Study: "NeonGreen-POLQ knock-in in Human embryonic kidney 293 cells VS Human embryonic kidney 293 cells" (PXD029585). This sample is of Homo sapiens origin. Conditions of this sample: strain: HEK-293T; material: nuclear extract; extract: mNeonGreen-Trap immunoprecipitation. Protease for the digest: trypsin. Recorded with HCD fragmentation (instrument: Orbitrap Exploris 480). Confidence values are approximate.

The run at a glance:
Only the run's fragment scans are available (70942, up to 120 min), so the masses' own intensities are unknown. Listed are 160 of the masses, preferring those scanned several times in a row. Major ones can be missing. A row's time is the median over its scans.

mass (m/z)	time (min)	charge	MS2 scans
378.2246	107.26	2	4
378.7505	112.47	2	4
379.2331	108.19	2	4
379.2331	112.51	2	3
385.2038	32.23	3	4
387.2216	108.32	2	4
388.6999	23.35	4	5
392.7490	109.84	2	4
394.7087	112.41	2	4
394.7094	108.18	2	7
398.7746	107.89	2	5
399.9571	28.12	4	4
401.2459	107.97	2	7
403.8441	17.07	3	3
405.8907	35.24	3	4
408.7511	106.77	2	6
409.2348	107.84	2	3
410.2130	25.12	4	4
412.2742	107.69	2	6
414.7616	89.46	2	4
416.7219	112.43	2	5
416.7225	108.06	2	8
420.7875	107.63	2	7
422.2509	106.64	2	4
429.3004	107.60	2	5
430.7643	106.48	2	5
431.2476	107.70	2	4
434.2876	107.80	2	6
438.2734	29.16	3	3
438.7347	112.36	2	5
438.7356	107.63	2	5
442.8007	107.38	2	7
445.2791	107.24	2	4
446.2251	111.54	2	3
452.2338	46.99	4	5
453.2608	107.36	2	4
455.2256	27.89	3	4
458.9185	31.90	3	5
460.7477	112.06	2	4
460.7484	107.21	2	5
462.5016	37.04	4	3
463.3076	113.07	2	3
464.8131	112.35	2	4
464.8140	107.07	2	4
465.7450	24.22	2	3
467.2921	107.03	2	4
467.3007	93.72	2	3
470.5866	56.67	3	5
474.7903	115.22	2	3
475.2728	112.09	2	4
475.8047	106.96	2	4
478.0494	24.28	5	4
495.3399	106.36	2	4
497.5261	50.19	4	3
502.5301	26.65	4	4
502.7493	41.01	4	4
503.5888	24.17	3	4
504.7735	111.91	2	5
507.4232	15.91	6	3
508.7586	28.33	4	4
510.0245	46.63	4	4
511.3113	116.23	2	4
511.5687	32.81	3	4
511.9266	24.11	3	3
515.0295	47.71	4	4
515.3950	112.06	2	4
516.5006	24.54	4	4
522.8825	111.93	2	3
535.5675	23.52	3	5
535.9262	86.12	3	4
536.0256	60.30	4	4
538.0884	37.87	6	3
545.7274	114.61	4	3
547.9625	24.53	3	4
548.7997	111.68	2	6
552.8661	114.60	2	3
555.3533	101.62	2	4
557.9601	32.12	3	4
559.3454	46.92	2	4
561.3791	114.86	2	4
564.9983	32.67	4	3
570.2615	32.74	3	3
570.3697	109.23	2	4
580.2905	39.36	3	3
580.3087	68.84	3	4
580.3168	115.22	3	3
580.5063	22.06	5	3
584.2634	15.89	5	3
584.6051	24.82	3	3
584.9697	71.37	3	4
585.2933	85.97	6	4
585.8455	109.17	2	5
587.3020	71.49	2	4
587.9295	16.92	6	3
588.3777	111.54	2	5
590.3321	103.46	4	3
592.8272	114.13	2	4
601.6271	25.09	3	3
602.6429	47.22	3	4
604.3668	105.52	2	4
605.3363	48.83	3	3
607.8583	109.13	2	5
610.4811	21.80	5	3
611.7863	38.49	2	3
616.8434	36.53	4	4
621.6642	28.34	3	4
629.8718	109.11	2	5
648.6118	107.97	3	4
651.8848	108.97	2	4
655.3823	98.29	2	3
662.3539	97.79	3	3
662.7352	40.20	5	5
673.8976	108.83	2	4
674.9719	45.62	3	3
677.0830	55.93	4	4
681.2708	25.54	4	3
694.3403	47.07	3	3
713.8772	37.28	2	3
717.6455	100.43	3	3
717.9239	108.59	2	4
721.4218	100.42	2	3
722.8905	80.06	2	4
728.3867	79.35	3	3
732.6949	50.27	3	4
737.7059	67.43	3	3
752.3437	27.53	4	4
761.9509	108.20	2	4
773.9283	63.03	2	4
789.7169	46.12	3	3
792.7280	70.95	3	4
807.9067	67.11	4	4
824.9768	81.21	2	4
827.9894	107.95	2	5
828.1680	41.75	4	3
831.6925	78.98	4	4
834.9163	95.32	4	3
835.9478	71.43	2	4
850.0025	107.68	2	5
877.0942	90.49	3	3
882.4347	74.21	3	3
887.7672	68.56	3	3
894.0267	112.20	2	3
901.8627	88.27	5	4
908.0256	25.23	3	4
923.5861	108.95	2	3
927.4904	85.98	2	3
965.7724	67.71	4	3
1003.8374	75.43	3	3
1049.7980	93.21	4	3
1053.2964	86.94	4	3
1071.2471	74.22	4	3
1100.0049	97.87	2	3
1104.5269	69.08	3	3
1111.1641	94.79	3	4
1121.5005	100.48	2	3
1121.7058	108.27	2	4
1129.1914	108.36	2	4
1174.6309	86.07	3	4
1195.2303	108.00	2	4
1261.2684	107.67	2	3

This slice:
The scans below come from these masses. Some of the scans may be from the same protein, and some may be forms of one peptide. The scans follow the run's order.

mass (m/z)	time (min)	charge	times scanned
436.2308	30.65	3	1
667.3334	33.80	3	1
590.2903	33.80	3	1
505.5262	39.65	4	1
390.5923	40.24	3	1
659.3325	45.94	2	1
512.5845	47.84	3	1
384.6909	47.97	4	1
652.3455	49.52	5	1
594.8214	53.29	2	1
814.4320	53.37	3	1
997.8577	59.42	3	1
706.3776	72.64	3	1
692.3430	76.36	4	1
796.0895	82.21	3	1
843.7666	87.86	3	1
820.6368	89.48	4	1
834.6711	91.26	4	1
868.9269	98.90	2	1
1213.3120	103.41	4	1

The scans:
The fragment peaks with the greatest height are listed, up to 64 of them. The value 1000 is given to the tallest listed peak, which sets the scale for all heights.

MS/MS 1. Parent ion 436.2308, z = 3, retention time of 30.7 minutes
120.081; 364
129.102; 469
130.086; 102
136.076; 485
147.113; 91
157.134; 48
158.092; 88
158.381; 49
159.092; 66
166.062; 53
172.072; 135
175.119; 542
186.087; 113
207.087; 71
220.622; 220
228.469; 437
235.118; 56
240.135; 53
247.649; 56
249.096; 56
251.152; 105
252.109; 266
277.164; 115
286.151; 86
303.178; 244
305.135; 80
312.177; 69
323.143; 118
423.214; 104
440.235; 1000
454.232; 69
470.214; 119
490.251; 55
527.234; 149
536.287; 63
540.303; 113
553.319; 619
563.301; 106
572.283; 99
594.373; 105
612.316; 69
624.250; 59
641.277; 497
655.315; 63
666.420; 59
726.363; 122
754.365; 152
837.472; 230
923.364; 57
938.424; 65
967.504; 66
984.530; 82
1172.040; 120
Fragment assignments: y1+ at 175.12; y2+ at 303.18; y3+ at 440.24; y3++ at 220.62; y4+ at 553.32; y4++ at 277.16; y7+ at 837.47; y8+ at 984.53; b2+ at 252.11; b3+ at 323.14; b4+ at 470.21; b5+ at 527.23; b6+ at 641.28; b7+ at 754.37; y1-NH3+ at 158.09; y2-NH3+ at 286.15; y3-NH3+ at 423.21; y4-NH3+ at 536.29; y8-NH3+ at 967.50; b3-H2O+ at 305.14; b6-NH3+ at 624.25; a7+ at 726.36; internal GN at 172.07; internal NA at 186.09; internal IH at 251.15; Imm-F at 120.08
Sequence: HNAFGNIIHQR, 99%

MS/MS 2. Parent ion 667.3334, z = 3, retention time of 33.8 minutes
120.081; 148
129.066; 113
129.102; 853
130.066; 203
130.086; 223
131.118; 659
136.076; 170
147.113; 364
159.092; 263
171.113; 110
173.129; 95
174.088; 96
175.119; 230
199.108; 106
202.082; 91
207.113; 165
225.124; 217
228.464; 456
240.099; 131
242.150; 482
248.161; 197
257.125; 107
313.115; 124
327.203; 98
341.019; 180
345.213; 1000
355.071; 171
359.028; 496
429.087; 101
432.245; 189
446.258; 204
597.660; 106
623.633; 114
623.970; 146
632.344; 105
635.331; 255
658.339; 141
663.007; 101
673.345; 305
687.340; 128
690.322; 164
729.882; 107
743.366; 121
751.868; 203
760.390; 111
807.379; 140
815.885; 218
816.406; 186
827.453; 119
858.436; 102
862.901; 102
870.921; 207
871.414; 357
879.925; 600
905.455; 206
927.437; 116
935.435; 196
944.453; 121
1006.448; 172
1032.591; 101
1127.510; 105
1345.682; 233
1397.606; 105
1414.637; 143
Fragment assignments: y1+ at 147.11; y2+ at 248.16; y3+ at 345.21; y4+ at 446.26; y5+ at 632.34; y6+ at 760.39; y11++ at 687.34; y12++ at 751.87; y13++ at 815.89; y14++ at 879.93; b2+ at 242.15; b15++ at 927.44; y1-H2O+ at 129.10; y1-NH3+ at 130.09; y3-H2O+ at 327.20; y6-NH3+ at 743.37; y13-NH3++ at 807.38; y14-H2O++ at 870.92; y14-NH3++ at 871.41; y15-NH3++ at 935.44; b2-NH3+ at 225.12; internal TP-CO at 171.11; internal TP at 199.11; internal QQ at 257.13; Imm-W at 159.09
Sequence: LQQQEQREEAQWTPTK, 99%

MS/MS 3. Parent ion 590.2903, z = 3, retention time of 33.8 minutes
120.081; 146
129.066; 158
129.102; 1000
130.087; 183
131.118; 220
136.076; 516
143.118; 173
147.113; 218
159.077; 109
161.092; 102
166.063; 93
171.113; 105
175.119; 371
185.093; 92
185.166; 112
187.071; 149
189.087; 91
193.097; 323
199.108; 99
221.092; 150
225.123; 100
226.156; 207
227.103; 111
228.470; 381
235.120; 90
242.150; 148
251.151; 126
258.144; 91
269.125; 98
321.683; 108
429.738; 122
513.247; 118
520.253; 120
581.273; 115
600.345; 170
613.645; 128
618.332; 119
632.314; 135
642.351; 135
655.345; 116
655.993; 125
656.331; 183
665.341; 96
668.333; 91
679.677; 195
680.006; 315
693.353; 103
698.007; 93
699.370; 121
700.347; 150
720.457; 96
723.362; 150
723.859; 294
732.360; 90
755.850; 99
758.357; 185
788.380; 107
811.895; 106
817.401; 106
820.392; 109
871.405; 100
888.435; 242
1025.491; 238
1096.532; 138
Fragment assignments: y1+ at 175.12; y5+ at 600.35; y7+ at 817.40; y8+ at 888.44; y9+ at 1025.49; y9++ at 513.25; y10+ at 1096.53; b2+ at 242.15; y8-NH3+ at 871.41; y14-NH3++ at 755.85; b2-NH3+ at 225.12
Sequence: IQQGM[Oxidation]VAHACNPNTLR, 90%

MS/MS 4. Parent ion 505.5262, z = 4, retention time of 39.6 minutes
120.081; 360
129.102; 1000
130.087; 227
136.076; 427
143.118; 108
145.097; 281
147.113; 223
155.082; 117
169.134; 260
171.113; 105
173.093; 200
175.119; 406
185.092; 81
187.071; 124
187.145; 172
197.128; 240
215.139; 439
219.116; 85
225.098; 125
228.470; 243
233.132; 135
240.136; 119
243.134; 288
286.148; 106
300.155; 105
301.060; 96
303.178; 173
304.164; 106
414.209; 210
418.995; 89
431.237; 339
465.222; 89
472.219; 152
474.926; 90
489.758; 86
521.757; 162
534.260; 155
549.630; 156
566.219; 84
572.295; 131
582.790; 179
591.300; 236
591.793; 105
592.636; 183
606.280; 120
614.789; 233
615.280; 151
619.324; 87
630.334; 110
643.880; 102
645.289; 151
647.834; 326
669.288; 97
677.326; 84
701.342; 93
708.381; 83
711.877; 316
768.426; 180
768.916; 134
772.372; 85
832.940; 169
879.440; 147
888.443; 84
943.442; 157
Fragment assignments: no assignments
Sequence: unidentified

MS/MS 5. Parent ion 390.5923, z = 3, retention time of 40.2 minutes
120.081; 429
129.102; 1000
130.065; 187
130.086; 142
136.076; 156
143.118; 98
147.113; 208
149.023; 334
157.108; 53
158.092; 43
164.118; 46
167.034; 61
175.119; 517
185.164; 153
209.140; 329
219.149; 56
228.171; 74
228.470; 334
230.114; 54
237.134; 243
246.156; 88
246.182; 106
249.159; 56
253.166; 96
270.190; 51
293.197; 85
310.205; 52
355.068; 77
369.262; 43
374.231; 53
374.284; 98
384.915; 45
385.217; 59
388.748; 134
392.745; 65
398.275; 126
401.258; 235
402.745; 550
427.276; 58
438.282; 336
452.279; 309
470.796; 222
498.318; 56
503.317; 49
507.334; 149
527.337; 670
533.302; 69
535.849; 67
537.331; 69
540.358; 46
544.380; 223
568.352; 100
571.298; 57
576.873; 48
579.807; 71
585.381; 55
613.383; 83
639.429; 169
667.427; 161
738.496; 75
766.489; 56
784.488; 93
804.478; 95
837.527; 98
Fragment assignments: y1+ at 175.12; y6++ at 401.26; y8++ at 535.85; b3+ at 369.26; b5+ at 613.38; y1-H2O+ at 157.11; y1-NH3+ at 158.09; y3-NH3+ at 427.28; y4-NH3+ at 540.36; y6-NH3+ at 784.49; y6-NH3++ at 392.75; y7-NH3++ at 470.80; y8-NH3++ at 527.34; a2+ at 185.16; p-NH3+++ at 384.92; p++ at 585.38; Imm-F at 120.08
Sequence: VLRPFLLRR, 99%

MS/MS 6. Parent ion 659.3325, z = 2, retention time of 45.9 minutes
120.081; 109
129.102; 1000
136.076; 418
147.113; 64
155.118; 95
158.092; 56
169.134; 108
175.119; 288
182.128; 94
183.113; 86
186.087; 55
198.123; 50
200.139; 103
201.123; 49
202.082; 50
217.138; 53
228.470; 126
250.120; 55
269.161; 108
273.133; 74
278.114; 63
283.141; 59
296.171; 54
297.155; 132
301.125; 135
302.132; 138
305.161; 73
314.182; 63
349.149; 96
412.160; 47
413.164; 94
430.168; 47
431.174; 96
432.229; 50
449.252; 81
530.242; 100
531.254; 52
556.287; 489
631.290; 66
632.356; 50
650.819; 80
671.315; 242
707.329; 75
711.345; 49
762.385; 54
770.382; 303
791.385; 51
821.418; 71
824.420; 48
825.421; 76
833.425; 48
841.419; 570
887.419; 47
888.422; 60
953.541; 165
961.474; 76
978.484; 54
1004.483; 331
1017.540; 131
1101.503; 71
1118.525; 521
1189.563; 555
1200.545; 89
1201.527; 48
Fragment assignments: y1+ at 175.12; y4+ at 556.29; y5+ at 671.32; y6+ at 770.38; y7+ at 841.42; y8+ at 1004.48; y9+ at 1118.53; y10+ at 1189.56; b2+ at 200.14; b3+ at 314.18; b7+ at 762.39; y1-NH3+ at 158.09; y2-NH3+ at 305.16; y9-NH3+ at 1101.50; b2-H2O+ at 182.13; b2-NH3+ at 183.11; b3-H2O+ at 296.17; b3-NH3+ at 297.16; b5-NH3+ at 531.25; p-NH3++ at 650.82; internal AN at 186.09; internal NY-CO at 250.12; internal NY at 278.11; internal ANY at 349.15; Imm-F at 120.08; Imm-Y at 136.08
Sequence: KANYAVDAYFR, 99%

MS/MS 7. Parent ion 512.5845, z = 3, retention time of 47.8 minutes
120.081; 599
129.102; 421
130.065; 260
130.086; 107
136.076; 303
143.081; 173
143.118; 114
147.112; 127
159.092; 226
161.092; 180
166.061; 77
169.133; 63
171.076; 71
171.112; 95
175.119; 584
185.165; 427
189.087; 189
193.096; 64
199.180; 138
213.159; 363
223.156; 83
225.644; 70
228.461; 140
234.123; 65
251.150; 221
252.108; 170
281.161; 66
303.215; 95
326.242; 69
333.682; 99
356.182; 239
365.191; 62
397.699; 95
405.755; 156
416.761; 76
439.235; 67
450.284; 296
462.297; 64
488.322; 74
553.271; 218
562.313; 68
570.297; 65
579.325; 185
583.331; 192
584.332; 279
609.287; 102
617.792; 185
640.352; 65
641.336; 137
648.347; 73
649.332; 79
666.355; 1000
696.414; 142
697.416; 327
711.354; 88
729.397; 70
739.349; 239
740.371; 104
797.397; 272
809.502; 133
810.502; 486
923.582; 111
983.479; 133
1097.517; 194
Fragment assignments: y1+ at 175.12; y2+ at 303.22; y3+ at 450.28; y3++ at 225.64; y4+ at 579.33; y5+ at 666.36; y5++ at 333.68; y6+ at 797.40; y7+ at 983.48; y8+ at 1097.52; y9++ at 617.79; b2+ at 189.09; b4+ at 439.24; b5+ at 553.27; b6+ at 739.35; y4-H2O++ at 281.16; y5-H2O+ at 648.35; y5-NH3+ at 649.33; y9-NH3++ at 609.29; b2-H2O+ at 171.08; a2+ at 161.09; a6+ at 711.35; internal LH-CO at 223.16; internal LH at 251.15; internal HN at 252.11; internal LHN at 365.19; Imm-F at 120.08; Imm-W at 159.09
Sequence: STLHNWMSEFKR, 99%
Probably mixed in: VLLLSHLAR [z=2] - b2+ at 213.16; b3+ at 326.24; y5+ at 583.33; y6+ at 696.41; y7+ at 809.50

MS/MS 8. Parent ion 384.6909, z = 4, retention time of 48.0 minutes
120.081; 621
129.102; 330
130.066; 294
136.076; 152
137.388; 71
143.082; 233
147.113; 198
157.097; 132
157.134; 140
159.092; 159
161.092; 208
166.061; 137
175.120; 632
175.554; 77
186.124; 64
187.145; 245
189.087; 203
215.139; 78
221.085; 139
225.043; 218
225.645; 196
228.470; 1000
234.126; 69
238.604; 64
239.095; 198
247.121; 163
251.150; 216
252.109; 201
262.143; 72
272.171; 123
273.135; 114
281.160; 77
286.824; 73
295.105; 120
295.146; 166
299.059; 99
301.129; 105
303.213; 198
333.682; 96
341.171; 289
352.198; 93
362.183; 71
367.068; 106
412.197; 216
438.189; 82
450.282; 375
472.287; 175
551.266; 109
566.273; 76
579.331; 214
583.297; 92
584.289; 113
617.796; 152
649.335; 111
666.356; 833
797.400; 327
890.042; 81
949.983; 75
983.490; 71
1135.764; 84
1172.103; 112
The same neutral mass as scan 7, at another charge and at about the same time. Shared peaks include that scan's y3+, y3++, y4+, y5+, y5++, y6+, y7+ and y9++.
Fragment assignments: y1+ at 175.12; y2+ at 303.21; y3+ at 450.28; y3++ at 225.65; y4+ at 579.33; y5+ at 666.36; y5++ at 333.68; y6+ at 797.40; y7+ at 983.49; y9++ at 617.80; y9+++ at 412.20; b2+ at 189.09; y4-H2O++ at 281.16; y5-NH3+ at 649.34; a2+ at 161.09; internal TL-CO at 187.15; internal TL at 215.14; internal LH at 251.15; internal HN at 252.11; internal NW-CO at 273.14; internal NW at 301.13; internal TLH at 352.20; internal HNW at 438.19; Imm-F at 120.08; Imm-W at 159.09
Sequence: STLHNWMSEFKR, 99%

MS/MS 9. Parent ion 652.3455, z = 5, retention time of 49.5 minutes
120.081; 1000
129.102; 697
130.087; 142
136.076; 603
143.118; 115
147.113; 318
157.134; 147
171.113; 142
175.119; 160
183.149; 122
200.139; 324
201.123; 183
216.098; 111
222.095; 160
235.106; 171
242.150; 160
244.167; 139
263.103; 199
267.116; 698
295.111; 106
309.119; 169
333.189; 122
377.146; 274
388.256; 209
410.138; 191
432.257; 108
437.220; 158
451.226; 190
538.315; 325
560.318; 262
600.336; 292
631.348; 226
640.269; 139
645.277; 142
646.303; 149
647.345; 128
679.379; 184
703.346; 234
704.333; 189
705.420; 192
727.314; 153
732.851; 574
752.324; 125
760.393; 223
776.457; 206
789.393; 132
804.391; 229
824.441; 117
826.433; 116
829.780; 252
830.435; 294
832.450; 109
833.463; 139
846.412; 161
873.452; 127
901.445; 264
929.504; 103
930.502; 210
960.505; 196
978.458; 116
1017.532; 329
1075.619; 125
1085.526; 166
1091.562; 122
Fragment assignments: y1+ at 175.12; y3+ at 333.19; y4+ at 432.26; y6+ at 560.32; y7+ at 631.35; y8+ at 760.39; y10+ at 930.50; y11+ at 1017.53; y25+++ at 829.78; b2+ at 216.10; b7-H2O+ at 640.27
Sequence: QSQEGAGLPSHHGRPAGLLPHLSGLEAGAVSAR, 90%

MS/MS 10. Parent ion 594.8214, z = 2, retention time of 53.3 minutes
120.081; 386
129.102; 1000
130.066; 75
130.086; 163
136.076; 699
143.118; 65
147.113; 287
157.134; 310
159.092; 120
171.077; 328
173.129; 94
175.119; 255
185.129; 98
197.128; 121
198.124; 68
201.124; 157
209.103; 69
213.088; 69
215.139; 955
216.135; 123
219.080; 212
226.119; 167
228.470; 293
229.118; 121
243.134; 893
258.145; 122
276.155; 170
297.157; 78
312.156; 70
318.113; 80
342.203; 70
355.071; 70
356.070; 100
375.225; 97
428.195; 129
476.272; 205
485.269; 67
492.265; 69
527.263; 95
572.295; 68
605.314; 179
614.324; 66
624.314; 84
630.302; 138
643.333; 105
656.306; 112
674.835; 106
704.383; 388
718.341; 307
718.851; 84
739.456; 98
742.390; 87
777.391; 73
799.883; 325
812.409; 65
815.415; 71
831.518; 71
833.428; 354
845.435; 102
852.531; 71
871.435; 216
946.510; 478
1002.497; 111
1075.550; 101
Fragment assignments: y1+ at 147.11; y2+ at 276.16; y3+ at 375.23; y4+ at 476.27; y5+ at 605.31; y6+ at 704.38; y7+ at 833.43; y8+ at 946.51; y9+ at 1075.55; b2+ at 243.13; y1-H2O+ at 129.10; y1-NH3+ at 130.09; y2-H2O+ at 258.15; y7-H2O+ at 815.42; a2+ at 215.14; internal LEV at 342.20
Sequence: LELEVETVEK, 99%

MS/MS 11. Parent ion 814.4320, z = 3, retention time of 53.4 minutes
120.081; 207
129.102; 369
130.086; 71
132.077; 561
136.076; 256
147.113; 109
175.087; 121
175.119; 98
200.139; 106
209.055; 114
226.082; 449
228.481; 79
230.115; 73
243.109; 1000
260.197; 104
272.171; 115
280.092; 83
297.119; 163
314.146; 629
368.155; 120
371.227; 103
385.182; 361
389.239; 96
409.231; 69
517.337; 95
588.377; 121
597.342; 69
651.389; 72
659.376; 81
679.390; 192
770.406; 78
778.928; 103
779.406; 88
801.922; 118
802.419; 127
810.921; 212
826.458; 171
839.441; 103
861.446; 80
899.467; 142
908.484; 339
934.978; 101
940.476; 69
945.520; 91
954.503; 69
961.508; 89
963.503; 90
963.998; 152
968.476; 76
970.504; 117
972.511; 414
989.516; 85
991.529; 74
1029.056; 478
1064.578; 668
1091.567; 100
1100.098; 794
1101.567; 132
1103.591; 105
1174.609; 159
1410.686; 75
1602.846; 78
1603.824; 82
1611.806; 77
Fragment assignments: y1+ at 147.11; y2+ at 260.20; y3+ at 389.24; y4+ at 517.34; y5+ at 588.38; y8+ at 945.52; y10+ at 1103.59; y15+ at 1602.85; y15++ at 801.92; y17++ at 908.48; y18++ at 972.51; y19++ at 1029.06; y20++ at 1064.58; y21++ at 1100.10; b2+ at 243.11; b3+ at 314.15; b4+ at 385.18; b8+ at 839.44; y1-H2O+ at 129.10; y1-NH3+ at 130.09; y3-H2O+ at 371.23; y17-H2O++ at 899.47; y18-H2O++ at 963.50; y18-NH3++ at 964.00; b2-NH3+ at 226.08; b3-NH3+ at 297.12; b4-NH3+ at 368.16; internal AK at 200.14; internal AAS at 230.12; Imm-Y at 136.08; y15++ 13C at 802.42
Sequence: NQAAIQGRPPYAASAEEVAKELK, 99%

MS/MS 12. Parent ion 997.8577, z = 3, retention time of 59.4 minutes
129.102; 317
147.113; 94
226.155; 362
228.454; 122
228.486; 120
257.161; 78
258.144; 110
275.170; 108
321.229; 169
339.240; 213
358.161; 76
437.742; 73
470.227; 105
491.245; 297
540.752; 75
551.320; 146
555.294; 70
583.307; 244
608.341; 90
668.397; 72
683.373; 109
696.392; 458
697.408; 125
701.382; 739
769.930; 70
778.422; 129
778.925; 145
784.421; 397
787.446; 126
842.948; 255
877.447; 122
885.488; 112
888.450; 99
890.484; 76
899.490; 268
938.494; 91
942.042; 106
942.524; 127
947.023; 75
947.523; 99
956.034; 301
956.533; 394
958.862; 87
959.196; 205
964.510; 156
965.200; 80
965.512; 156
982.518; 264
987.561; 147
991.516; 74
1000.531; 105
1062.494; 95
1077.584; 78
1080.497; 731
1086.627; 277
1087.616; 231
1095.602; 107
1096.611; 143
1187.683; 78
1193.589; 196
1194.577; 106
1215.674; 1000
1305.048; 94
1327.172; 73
Fragment assignments: y1+ at 147.11; y2+ at 275.17; y4+ at 491.25; y6+ at 701.38; y9+ at 1080.50; y9++ at 540.75; y10+ at 1193.59; y15++ at 888.45; b2+ at 226.16; b3+ at 339.24; b5+ at 551.32; b7+ at 787.45; b8++ at 437.74; b9+ at 987.56; b10+ at 1086.63; b11+ at 1215.67; b11++ at 608.34; b14++ at 778.42; b15++ at 842.95; b16++ at 899.49; b17++ at 956.03; y1-H2O+ at 129.10; y2-H2O+ at 257.16; y2-NH3+ at 258.14; y6-H2O+ at 683.37; y7-H2O+ at 784.42; y9-H3PO4+ at 982.52; y9-H2O+ at 1062.49; y10-H3PO4+ at 1095.60; b3-H2O+ at 321.23; b16-H2O++ at 890.48; b17-H2O++ at 947.02; b17-NH3++ at 947.52; b20-H3PO4++ at 1096.61; a11+ at 1187.68; p-H2O+++ at 991.52; internal DEI at 358.16; internal EPKD at 470.23; internal PKDEI at 583.31; internal PKDEIL at 696.39; b14++ 13C at 778.93; b17++ 13C at 956.53
Sequence: KPLPDHVSIVEPKDEILPT[Phospho]TPISEQK isolated at M+1, 90%

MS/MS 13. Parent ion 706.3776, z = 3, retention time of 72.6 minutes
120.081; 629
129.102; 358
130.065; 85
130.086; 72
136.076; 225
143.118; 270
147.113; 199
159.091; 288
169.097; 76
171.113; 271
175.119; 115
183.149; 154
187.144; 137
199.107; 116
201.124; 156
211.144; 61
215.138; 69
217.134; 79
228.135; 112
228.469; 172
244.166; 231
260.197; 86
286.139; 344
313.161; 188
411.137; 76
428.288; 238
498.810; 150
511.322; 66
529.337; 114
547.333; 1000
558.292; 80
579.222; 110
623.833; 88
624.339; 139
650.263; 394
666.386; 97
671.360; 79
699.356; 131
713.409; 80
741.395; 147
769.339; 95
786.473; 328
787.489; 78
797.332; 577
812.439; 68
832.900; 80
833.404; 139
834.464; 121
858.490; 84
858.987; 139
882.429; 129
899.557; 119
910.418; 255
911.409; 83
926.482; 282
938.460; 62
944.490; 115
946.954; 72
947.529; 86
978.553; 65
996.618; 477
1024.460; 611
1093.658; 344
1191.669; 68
Fragment assignments: no assignments
Sequence: no confident match

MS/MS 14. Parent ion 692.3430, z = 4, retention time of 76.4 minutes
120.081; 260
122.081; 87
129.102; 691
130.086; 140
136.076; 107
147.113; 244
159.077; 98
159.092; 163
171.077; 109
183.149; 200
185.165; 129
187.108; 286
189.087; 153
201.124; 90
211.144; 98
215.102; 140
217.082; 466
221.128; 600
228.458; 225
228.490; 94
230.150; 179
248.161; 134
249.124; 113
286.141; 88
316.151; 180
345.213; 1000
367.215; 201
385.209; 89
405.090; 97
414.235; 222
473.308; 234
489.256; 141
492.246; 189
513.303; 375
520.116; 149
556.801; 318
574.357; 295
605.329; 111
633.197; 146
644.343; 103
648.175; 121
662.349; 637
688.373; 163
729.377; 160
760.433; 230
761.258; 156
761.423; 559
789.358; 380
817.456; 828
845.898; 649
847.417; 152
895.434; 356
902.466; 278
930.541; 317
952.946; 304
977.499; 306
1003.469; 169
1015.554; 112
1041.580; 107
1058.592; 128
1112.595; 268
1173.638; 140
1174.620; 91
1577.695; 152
Fragment assignments: y8+ at 977.50; y8++ at 489.26; a2+ at 201.12; Imm-F at 120.08
Sequence: DLLDKVMEMADGIEVEDLPQFTTR isolated at M+1, 25%; alternatively anything else, 75%

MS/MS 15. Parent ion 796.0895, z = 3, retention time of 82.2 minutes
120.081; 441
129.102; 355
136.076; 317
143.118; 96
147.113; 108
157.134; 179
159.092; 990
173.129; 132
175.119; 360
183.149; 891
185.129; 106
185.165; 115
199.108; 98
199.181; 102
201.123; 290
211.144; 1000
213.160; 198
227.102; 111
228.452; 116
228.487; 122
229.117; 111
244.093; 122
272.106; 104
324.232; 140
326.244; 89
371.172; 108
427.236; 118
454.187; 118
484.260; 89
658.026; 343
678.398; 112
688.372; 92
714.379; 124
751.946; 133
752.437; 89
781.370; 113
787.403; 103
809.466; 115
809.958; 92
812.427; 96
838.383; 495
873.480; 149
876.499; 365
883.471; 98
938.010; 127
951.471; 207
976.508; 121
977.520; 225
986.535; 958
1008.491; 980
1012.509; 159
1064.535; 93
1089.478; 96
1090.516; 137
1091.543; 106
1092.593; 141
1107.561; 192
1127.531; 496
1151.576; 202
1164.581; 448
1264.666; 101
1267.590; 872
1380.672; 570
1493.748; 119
Fragment assignments: y1+ at 175.12; y12++ at 751.95; y13++ at 809.47; y14++ at 873.48; y15++ at 938.01; y16++ at 986.54; y16+++ at 658.03; b2+ at 229.12; a2+ at 201.12; internal VIL at 326.24; Imm-F at 120.08; Imm-W at 159.09
Sequence: DLWPEQDIKDSFQQVILRR, 90%

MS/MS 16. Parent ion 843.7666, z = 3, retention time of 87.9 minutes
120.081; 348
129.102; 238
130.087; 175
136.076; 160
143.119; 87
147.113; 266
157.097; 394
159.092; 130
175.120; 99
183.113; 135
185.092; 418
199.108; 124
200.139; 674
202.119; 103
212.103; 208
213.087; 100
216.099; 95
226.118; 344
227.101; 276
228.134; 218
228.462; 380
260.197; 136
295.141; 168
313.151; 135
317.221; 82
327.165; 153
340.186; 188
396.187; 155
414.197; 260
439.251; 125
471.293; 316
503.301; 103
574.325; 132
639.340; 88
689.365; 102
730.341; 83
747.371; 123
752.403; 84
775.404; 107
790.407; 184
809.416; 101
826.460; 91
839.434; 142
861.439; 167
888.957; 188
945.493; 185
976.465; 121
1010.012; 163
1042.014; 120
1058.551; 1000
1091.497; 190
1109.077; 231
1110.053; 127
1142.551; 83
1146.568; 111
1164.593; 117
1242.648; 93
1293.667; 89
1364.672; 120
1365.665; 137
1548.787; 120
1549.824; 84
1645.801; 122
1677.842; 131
Fragment assignments: y1+ at 147.11; y2+ at 260.20; y4+ at 471.29; y7+ at 861.44; y9+ at 1146.57; y11+ at 1364.67; y13+ at 1548.79; y14+ at 1677.84; y14++ at 839.43; y15++ at 888.96; y16++ at 945.49; y17++ at 1010.01; y18++ at 1058.55; y19++ at 1109.08; b2+ at 185.09; b3+ at 313.15; b4+ at 414.20; y1-H2O+ at 129.10; y1-NH3+ at 130.09; y20-NH3++ at 1164.59; b3-H2O+ at 295.14; b4-H2O+ at 396.19; a2+ at 157.10; internal TP at 199.11; internal NL-CO at 200.14; internal PN at 212.10; internal PQ at 226.12; internal PE at 227.10; internal NL at 228.13; internal PQT at 327.17; internal PEL at 340.19; Imm-F at 120.08; Imm-W at 159.09; y11+ 13C at 1365.67
Sequence: SPQTPELVEALAFREWTCPNLK, 99%

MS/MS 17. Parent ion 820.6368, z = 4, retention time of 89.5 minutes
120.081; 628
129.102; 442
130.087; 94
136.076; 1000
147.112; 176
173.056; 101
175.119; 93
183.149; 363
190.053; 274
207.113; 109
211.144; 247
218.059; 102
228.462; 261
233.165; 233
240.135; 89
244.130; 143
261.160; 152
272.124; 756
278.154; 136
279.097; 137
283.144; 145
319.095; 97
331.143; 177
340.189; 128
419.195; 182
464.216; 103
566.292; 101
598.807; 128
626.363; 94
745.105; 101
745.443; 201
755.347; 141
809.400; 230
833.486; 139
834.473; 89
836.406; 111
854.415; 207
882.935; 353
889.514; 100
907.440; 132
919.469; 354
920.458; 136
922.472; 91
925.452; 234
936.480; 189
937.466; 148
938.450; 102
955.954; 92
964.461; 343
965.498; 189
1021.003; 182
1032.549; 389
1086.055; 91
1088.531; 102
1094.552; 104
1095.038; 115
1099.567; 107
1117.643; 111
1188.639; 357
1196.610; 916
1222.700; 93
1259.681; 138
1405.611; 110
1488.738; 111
Fragment assignments: y1+ at 147.11; y6+ at 626.36; y8+ at 936.48; y9+ at 1099.57; y10+ at 1196.61; y10++ at 598.81; y16++ at 937.47; b7+ at 755.35; b8+ at 854.42; b9+ at 925.45; b10+ at 1088.53; b13+ at 1405.61; y1-H2O+ at 129.10; y1-NH3+ at 130.09; y8-NH3+ at 919.47; b8-H2O+ at 836.41; b8-NH3++ at 419.20; b9-H2O+ at 907.44; internal LCN at 331.14; Imm-F at 120.08; Imm-Y at 136.08
Sequence: ENGFHGLVAYDSDYALCNIPYYFSAHALK isolated at M+1, 90%

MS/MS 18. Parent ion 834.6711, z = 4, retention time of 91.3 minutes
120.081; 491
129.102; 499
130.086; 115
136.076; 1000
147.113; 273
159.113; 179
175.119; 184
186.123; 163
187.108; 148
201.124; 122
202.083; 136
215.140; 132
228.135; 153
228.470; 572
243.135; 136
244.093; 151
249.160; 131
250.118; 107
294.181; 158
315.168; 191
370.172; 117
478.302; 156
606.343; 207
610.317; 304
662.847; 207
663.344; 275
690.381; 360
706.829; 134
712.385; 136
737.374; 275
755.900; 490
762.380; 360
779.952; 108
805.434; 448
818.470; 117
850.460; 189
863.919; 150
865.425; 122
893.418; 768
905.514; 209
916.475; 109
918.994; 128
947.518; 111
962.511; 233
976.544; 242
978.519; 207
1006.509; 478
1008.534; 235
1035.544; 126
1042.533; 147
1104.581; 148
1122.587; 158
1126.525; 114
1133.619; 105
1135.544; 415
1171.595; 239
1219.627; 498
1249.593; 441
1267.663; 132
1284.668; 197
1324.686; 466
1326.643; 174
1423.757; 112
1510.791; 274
Fragment assignments: y1+ at 147.11; y2+ at 294.18; y4+ at 478.30; y6+ at 690.38; y7+ at 818.47; y8+ at 905.51; y9+ at 976.54; y11+ at 1267.66; y12+ at 1324.69; y12++ at 662.85; y13+ at 1423.76; y13++ at 712.39; y14+ at 1510.79; y14++ at 755.90; y15++ at 805.43; y17++ at 918.99; y18++ at 962.51; b6+ at 762.38; b7+ at 893.42; b8+ at 1006.51; b9+ at 1135.54; b10+ at 1249.59; b11++ at 706.83; y1-H2O+ at 129.10; y1-NH3+ at 130.09; a2+ at 201.12; a7+ at 865.43; internal SN at 202.08; internal LE-CO at 215.14; internal NL at 228.14; internal LE at 243.14; internal EN at 244.09; internal SNL at 315.17; Imm-F at 120.08; Imm-Y at 136.08; y12++ 13C at 663.34
Sequence: DLYRDVMLENYSNLVSVGYQASKPDALFK, 99%
Probably mixed in: SVDQLEKEIELPSGQLMGLFNR [z=3] - y1+ at 175.12; b2+ at 187.11; y6+ at 737.37; y7+ at 850.46; y8+ at 978.52; y9+ at 1035.54; y11+ at 1219.63; b11+ at 1284.67

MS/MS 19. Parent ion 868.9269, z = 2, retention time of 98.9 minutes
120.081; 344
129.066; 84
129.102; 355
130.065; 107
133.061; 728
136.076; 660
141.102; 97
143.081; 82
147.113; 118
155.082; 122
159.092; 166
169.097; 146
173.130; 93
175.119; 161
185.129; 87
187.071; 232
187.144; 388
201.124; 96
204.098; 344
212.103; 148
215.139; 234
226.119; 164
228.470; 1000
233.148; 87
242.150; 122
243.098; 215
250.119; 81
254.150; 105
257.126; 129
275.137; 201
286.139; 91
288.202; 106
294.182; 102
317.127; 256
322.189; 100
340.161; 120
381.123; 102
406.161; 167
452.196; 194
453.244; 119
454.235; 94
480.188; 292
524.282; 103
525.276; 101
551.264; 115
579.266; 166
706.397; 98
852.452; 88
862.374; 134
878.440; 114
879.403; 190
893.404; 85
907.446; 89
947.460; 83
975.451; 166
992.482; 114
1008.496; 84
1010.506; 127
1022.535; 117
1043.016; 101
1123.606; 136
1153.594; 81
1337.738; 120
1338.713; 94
Fragment assignments: y1+ at 133.06; y2+ at 204.10; y3+ at 275.14; b3+ at 317.13; b4+ at 480.19; b5+ at 579.27; b8+ at 992.48; y2-NH3+ at 187.07; y3-H2O+ at 257.13; b8-NH3+ at 975.45; a4+ at 452.20; a5+ at 551.26; internal CNY at 381.12; Imm-Y at 136.08; Imm-W at 159.09
Sequence: VCNYVNWIQQTIAAN, 99%

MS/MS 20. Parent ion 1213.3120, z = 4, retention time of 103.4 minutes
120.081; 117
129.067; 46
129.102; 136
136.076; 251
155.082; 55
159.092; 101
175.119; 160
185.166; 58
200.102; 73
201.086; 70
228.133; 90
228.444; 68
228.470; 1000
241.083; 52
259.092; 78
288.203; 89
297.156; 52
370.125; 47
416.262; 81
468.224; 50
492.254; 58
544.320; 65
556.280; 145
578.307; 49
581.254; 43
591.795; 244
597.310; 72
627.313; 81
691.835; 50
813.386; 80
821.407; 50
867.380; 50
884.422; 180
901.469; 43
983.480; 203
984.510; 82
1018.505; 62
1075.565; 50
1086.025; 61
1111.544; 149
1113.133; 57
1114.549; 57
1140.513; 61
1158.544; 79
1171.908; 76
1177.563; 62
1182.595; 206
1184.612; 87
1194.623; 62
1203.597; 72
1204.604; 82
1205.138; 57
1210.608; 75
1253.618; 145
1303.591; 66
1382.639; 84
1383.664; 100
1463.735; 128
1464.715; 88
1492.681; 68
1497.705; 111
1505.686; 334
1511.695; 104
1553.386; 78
Fragment assignments: no assignments
Sequence: none found

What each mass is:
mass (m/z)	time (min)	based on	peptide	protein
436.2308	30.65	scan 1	HNAFGNIIHQR	ZNF613
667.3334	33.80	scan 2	LQQQEQREEAQWTPTK	CEP170
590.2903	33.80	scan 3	IQQGM[Oxidation]VAHACNPNTLR	ZNF714
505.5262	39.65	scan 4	unknown	-
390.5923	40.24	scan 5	VLRPFLLRR	SMARCA5 (or a close relative)
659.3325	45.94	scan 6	KANYAVDAYFR	SMARCA5 (or a close relative)
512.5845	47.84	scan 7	STLHNWMSEFKR	SMARCA5
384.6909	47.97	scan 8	STLHNWMSEFKR	SMARCA5
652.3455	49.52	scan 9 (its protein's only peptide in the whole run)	QSQEGAGLPSHHGRPAGLLPHLSGLEAGAVSAR	TFAP2C (rests on one peptide)
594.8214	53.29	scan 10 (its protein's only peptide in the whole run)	LELEVETVEK	HIRA (rests on one peptide)
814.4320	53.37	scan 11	NQAAIQGRPPYAASAEEVAKELK	FAM120A
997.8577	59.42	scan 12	KPLPDHVSIVEPKDEILPT[Phospho]TPISEQK isolated at M+1	RPS3
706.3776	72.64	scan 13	unknown	-
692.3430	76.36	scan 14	DLLDKVMEMADGIEVEDLPQFTTR isolated at M+1 (only a guess)	CDKN2AIPNL, if the peptide is right
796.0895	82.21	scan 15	DLWPEQDIKDSFQQVILRR	ZNF714 (or a close relative)
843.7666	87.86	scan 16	SPQTPELVEALAFREWTCPNLK	FAM120A
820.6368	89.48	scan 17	ENGFHGLVAYDSDYALCNIPYYFSAHALK isolated at M+1	FAM120A
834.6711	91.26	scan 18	DLYRDVMLENYSNLVSVGYQASKPDALFK	ZNF613
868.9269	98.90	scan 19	VCNYVNWIQQTIAAN	Trypsin (P00761) of Sus scrofa, a contaminant
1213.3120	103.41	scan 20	unknown	-

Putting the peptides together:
- Scans 1 and 18: 2 peptides of Zinc finger protein 613 (ZNF613, Q6PF04). These scans cover residues 31-59 and 106-116 of its 617 residues.
- Scans 3 and 15: 2 peptides of Zinc finger protein 714 (ZNF714, Q96N38). These scans cover residues 56-74 and 501-516 of its 554 residues. 1 of the peptides could also come from a close relative.
- Scans 5, 6, 7 and 8: 3 peptides of SWI/SNF-related matrix-associated actin-dependent regulator of chromatin subfamily A member 5 (SMARCA5, O60264). These scans cover residues 239-250, 387-395 and 739-749 of its 1052 residues. 2 of the peptides could also come from a close relative.
- Scans 11, 16 and 17: 3 peptides of Constitutive coactivator of PPAR-gamma-like protein 1 (FAM120A, Q9NZB2). These scans cover residues 176-204, 652-673 and 1010-1032 of its 1118 residues.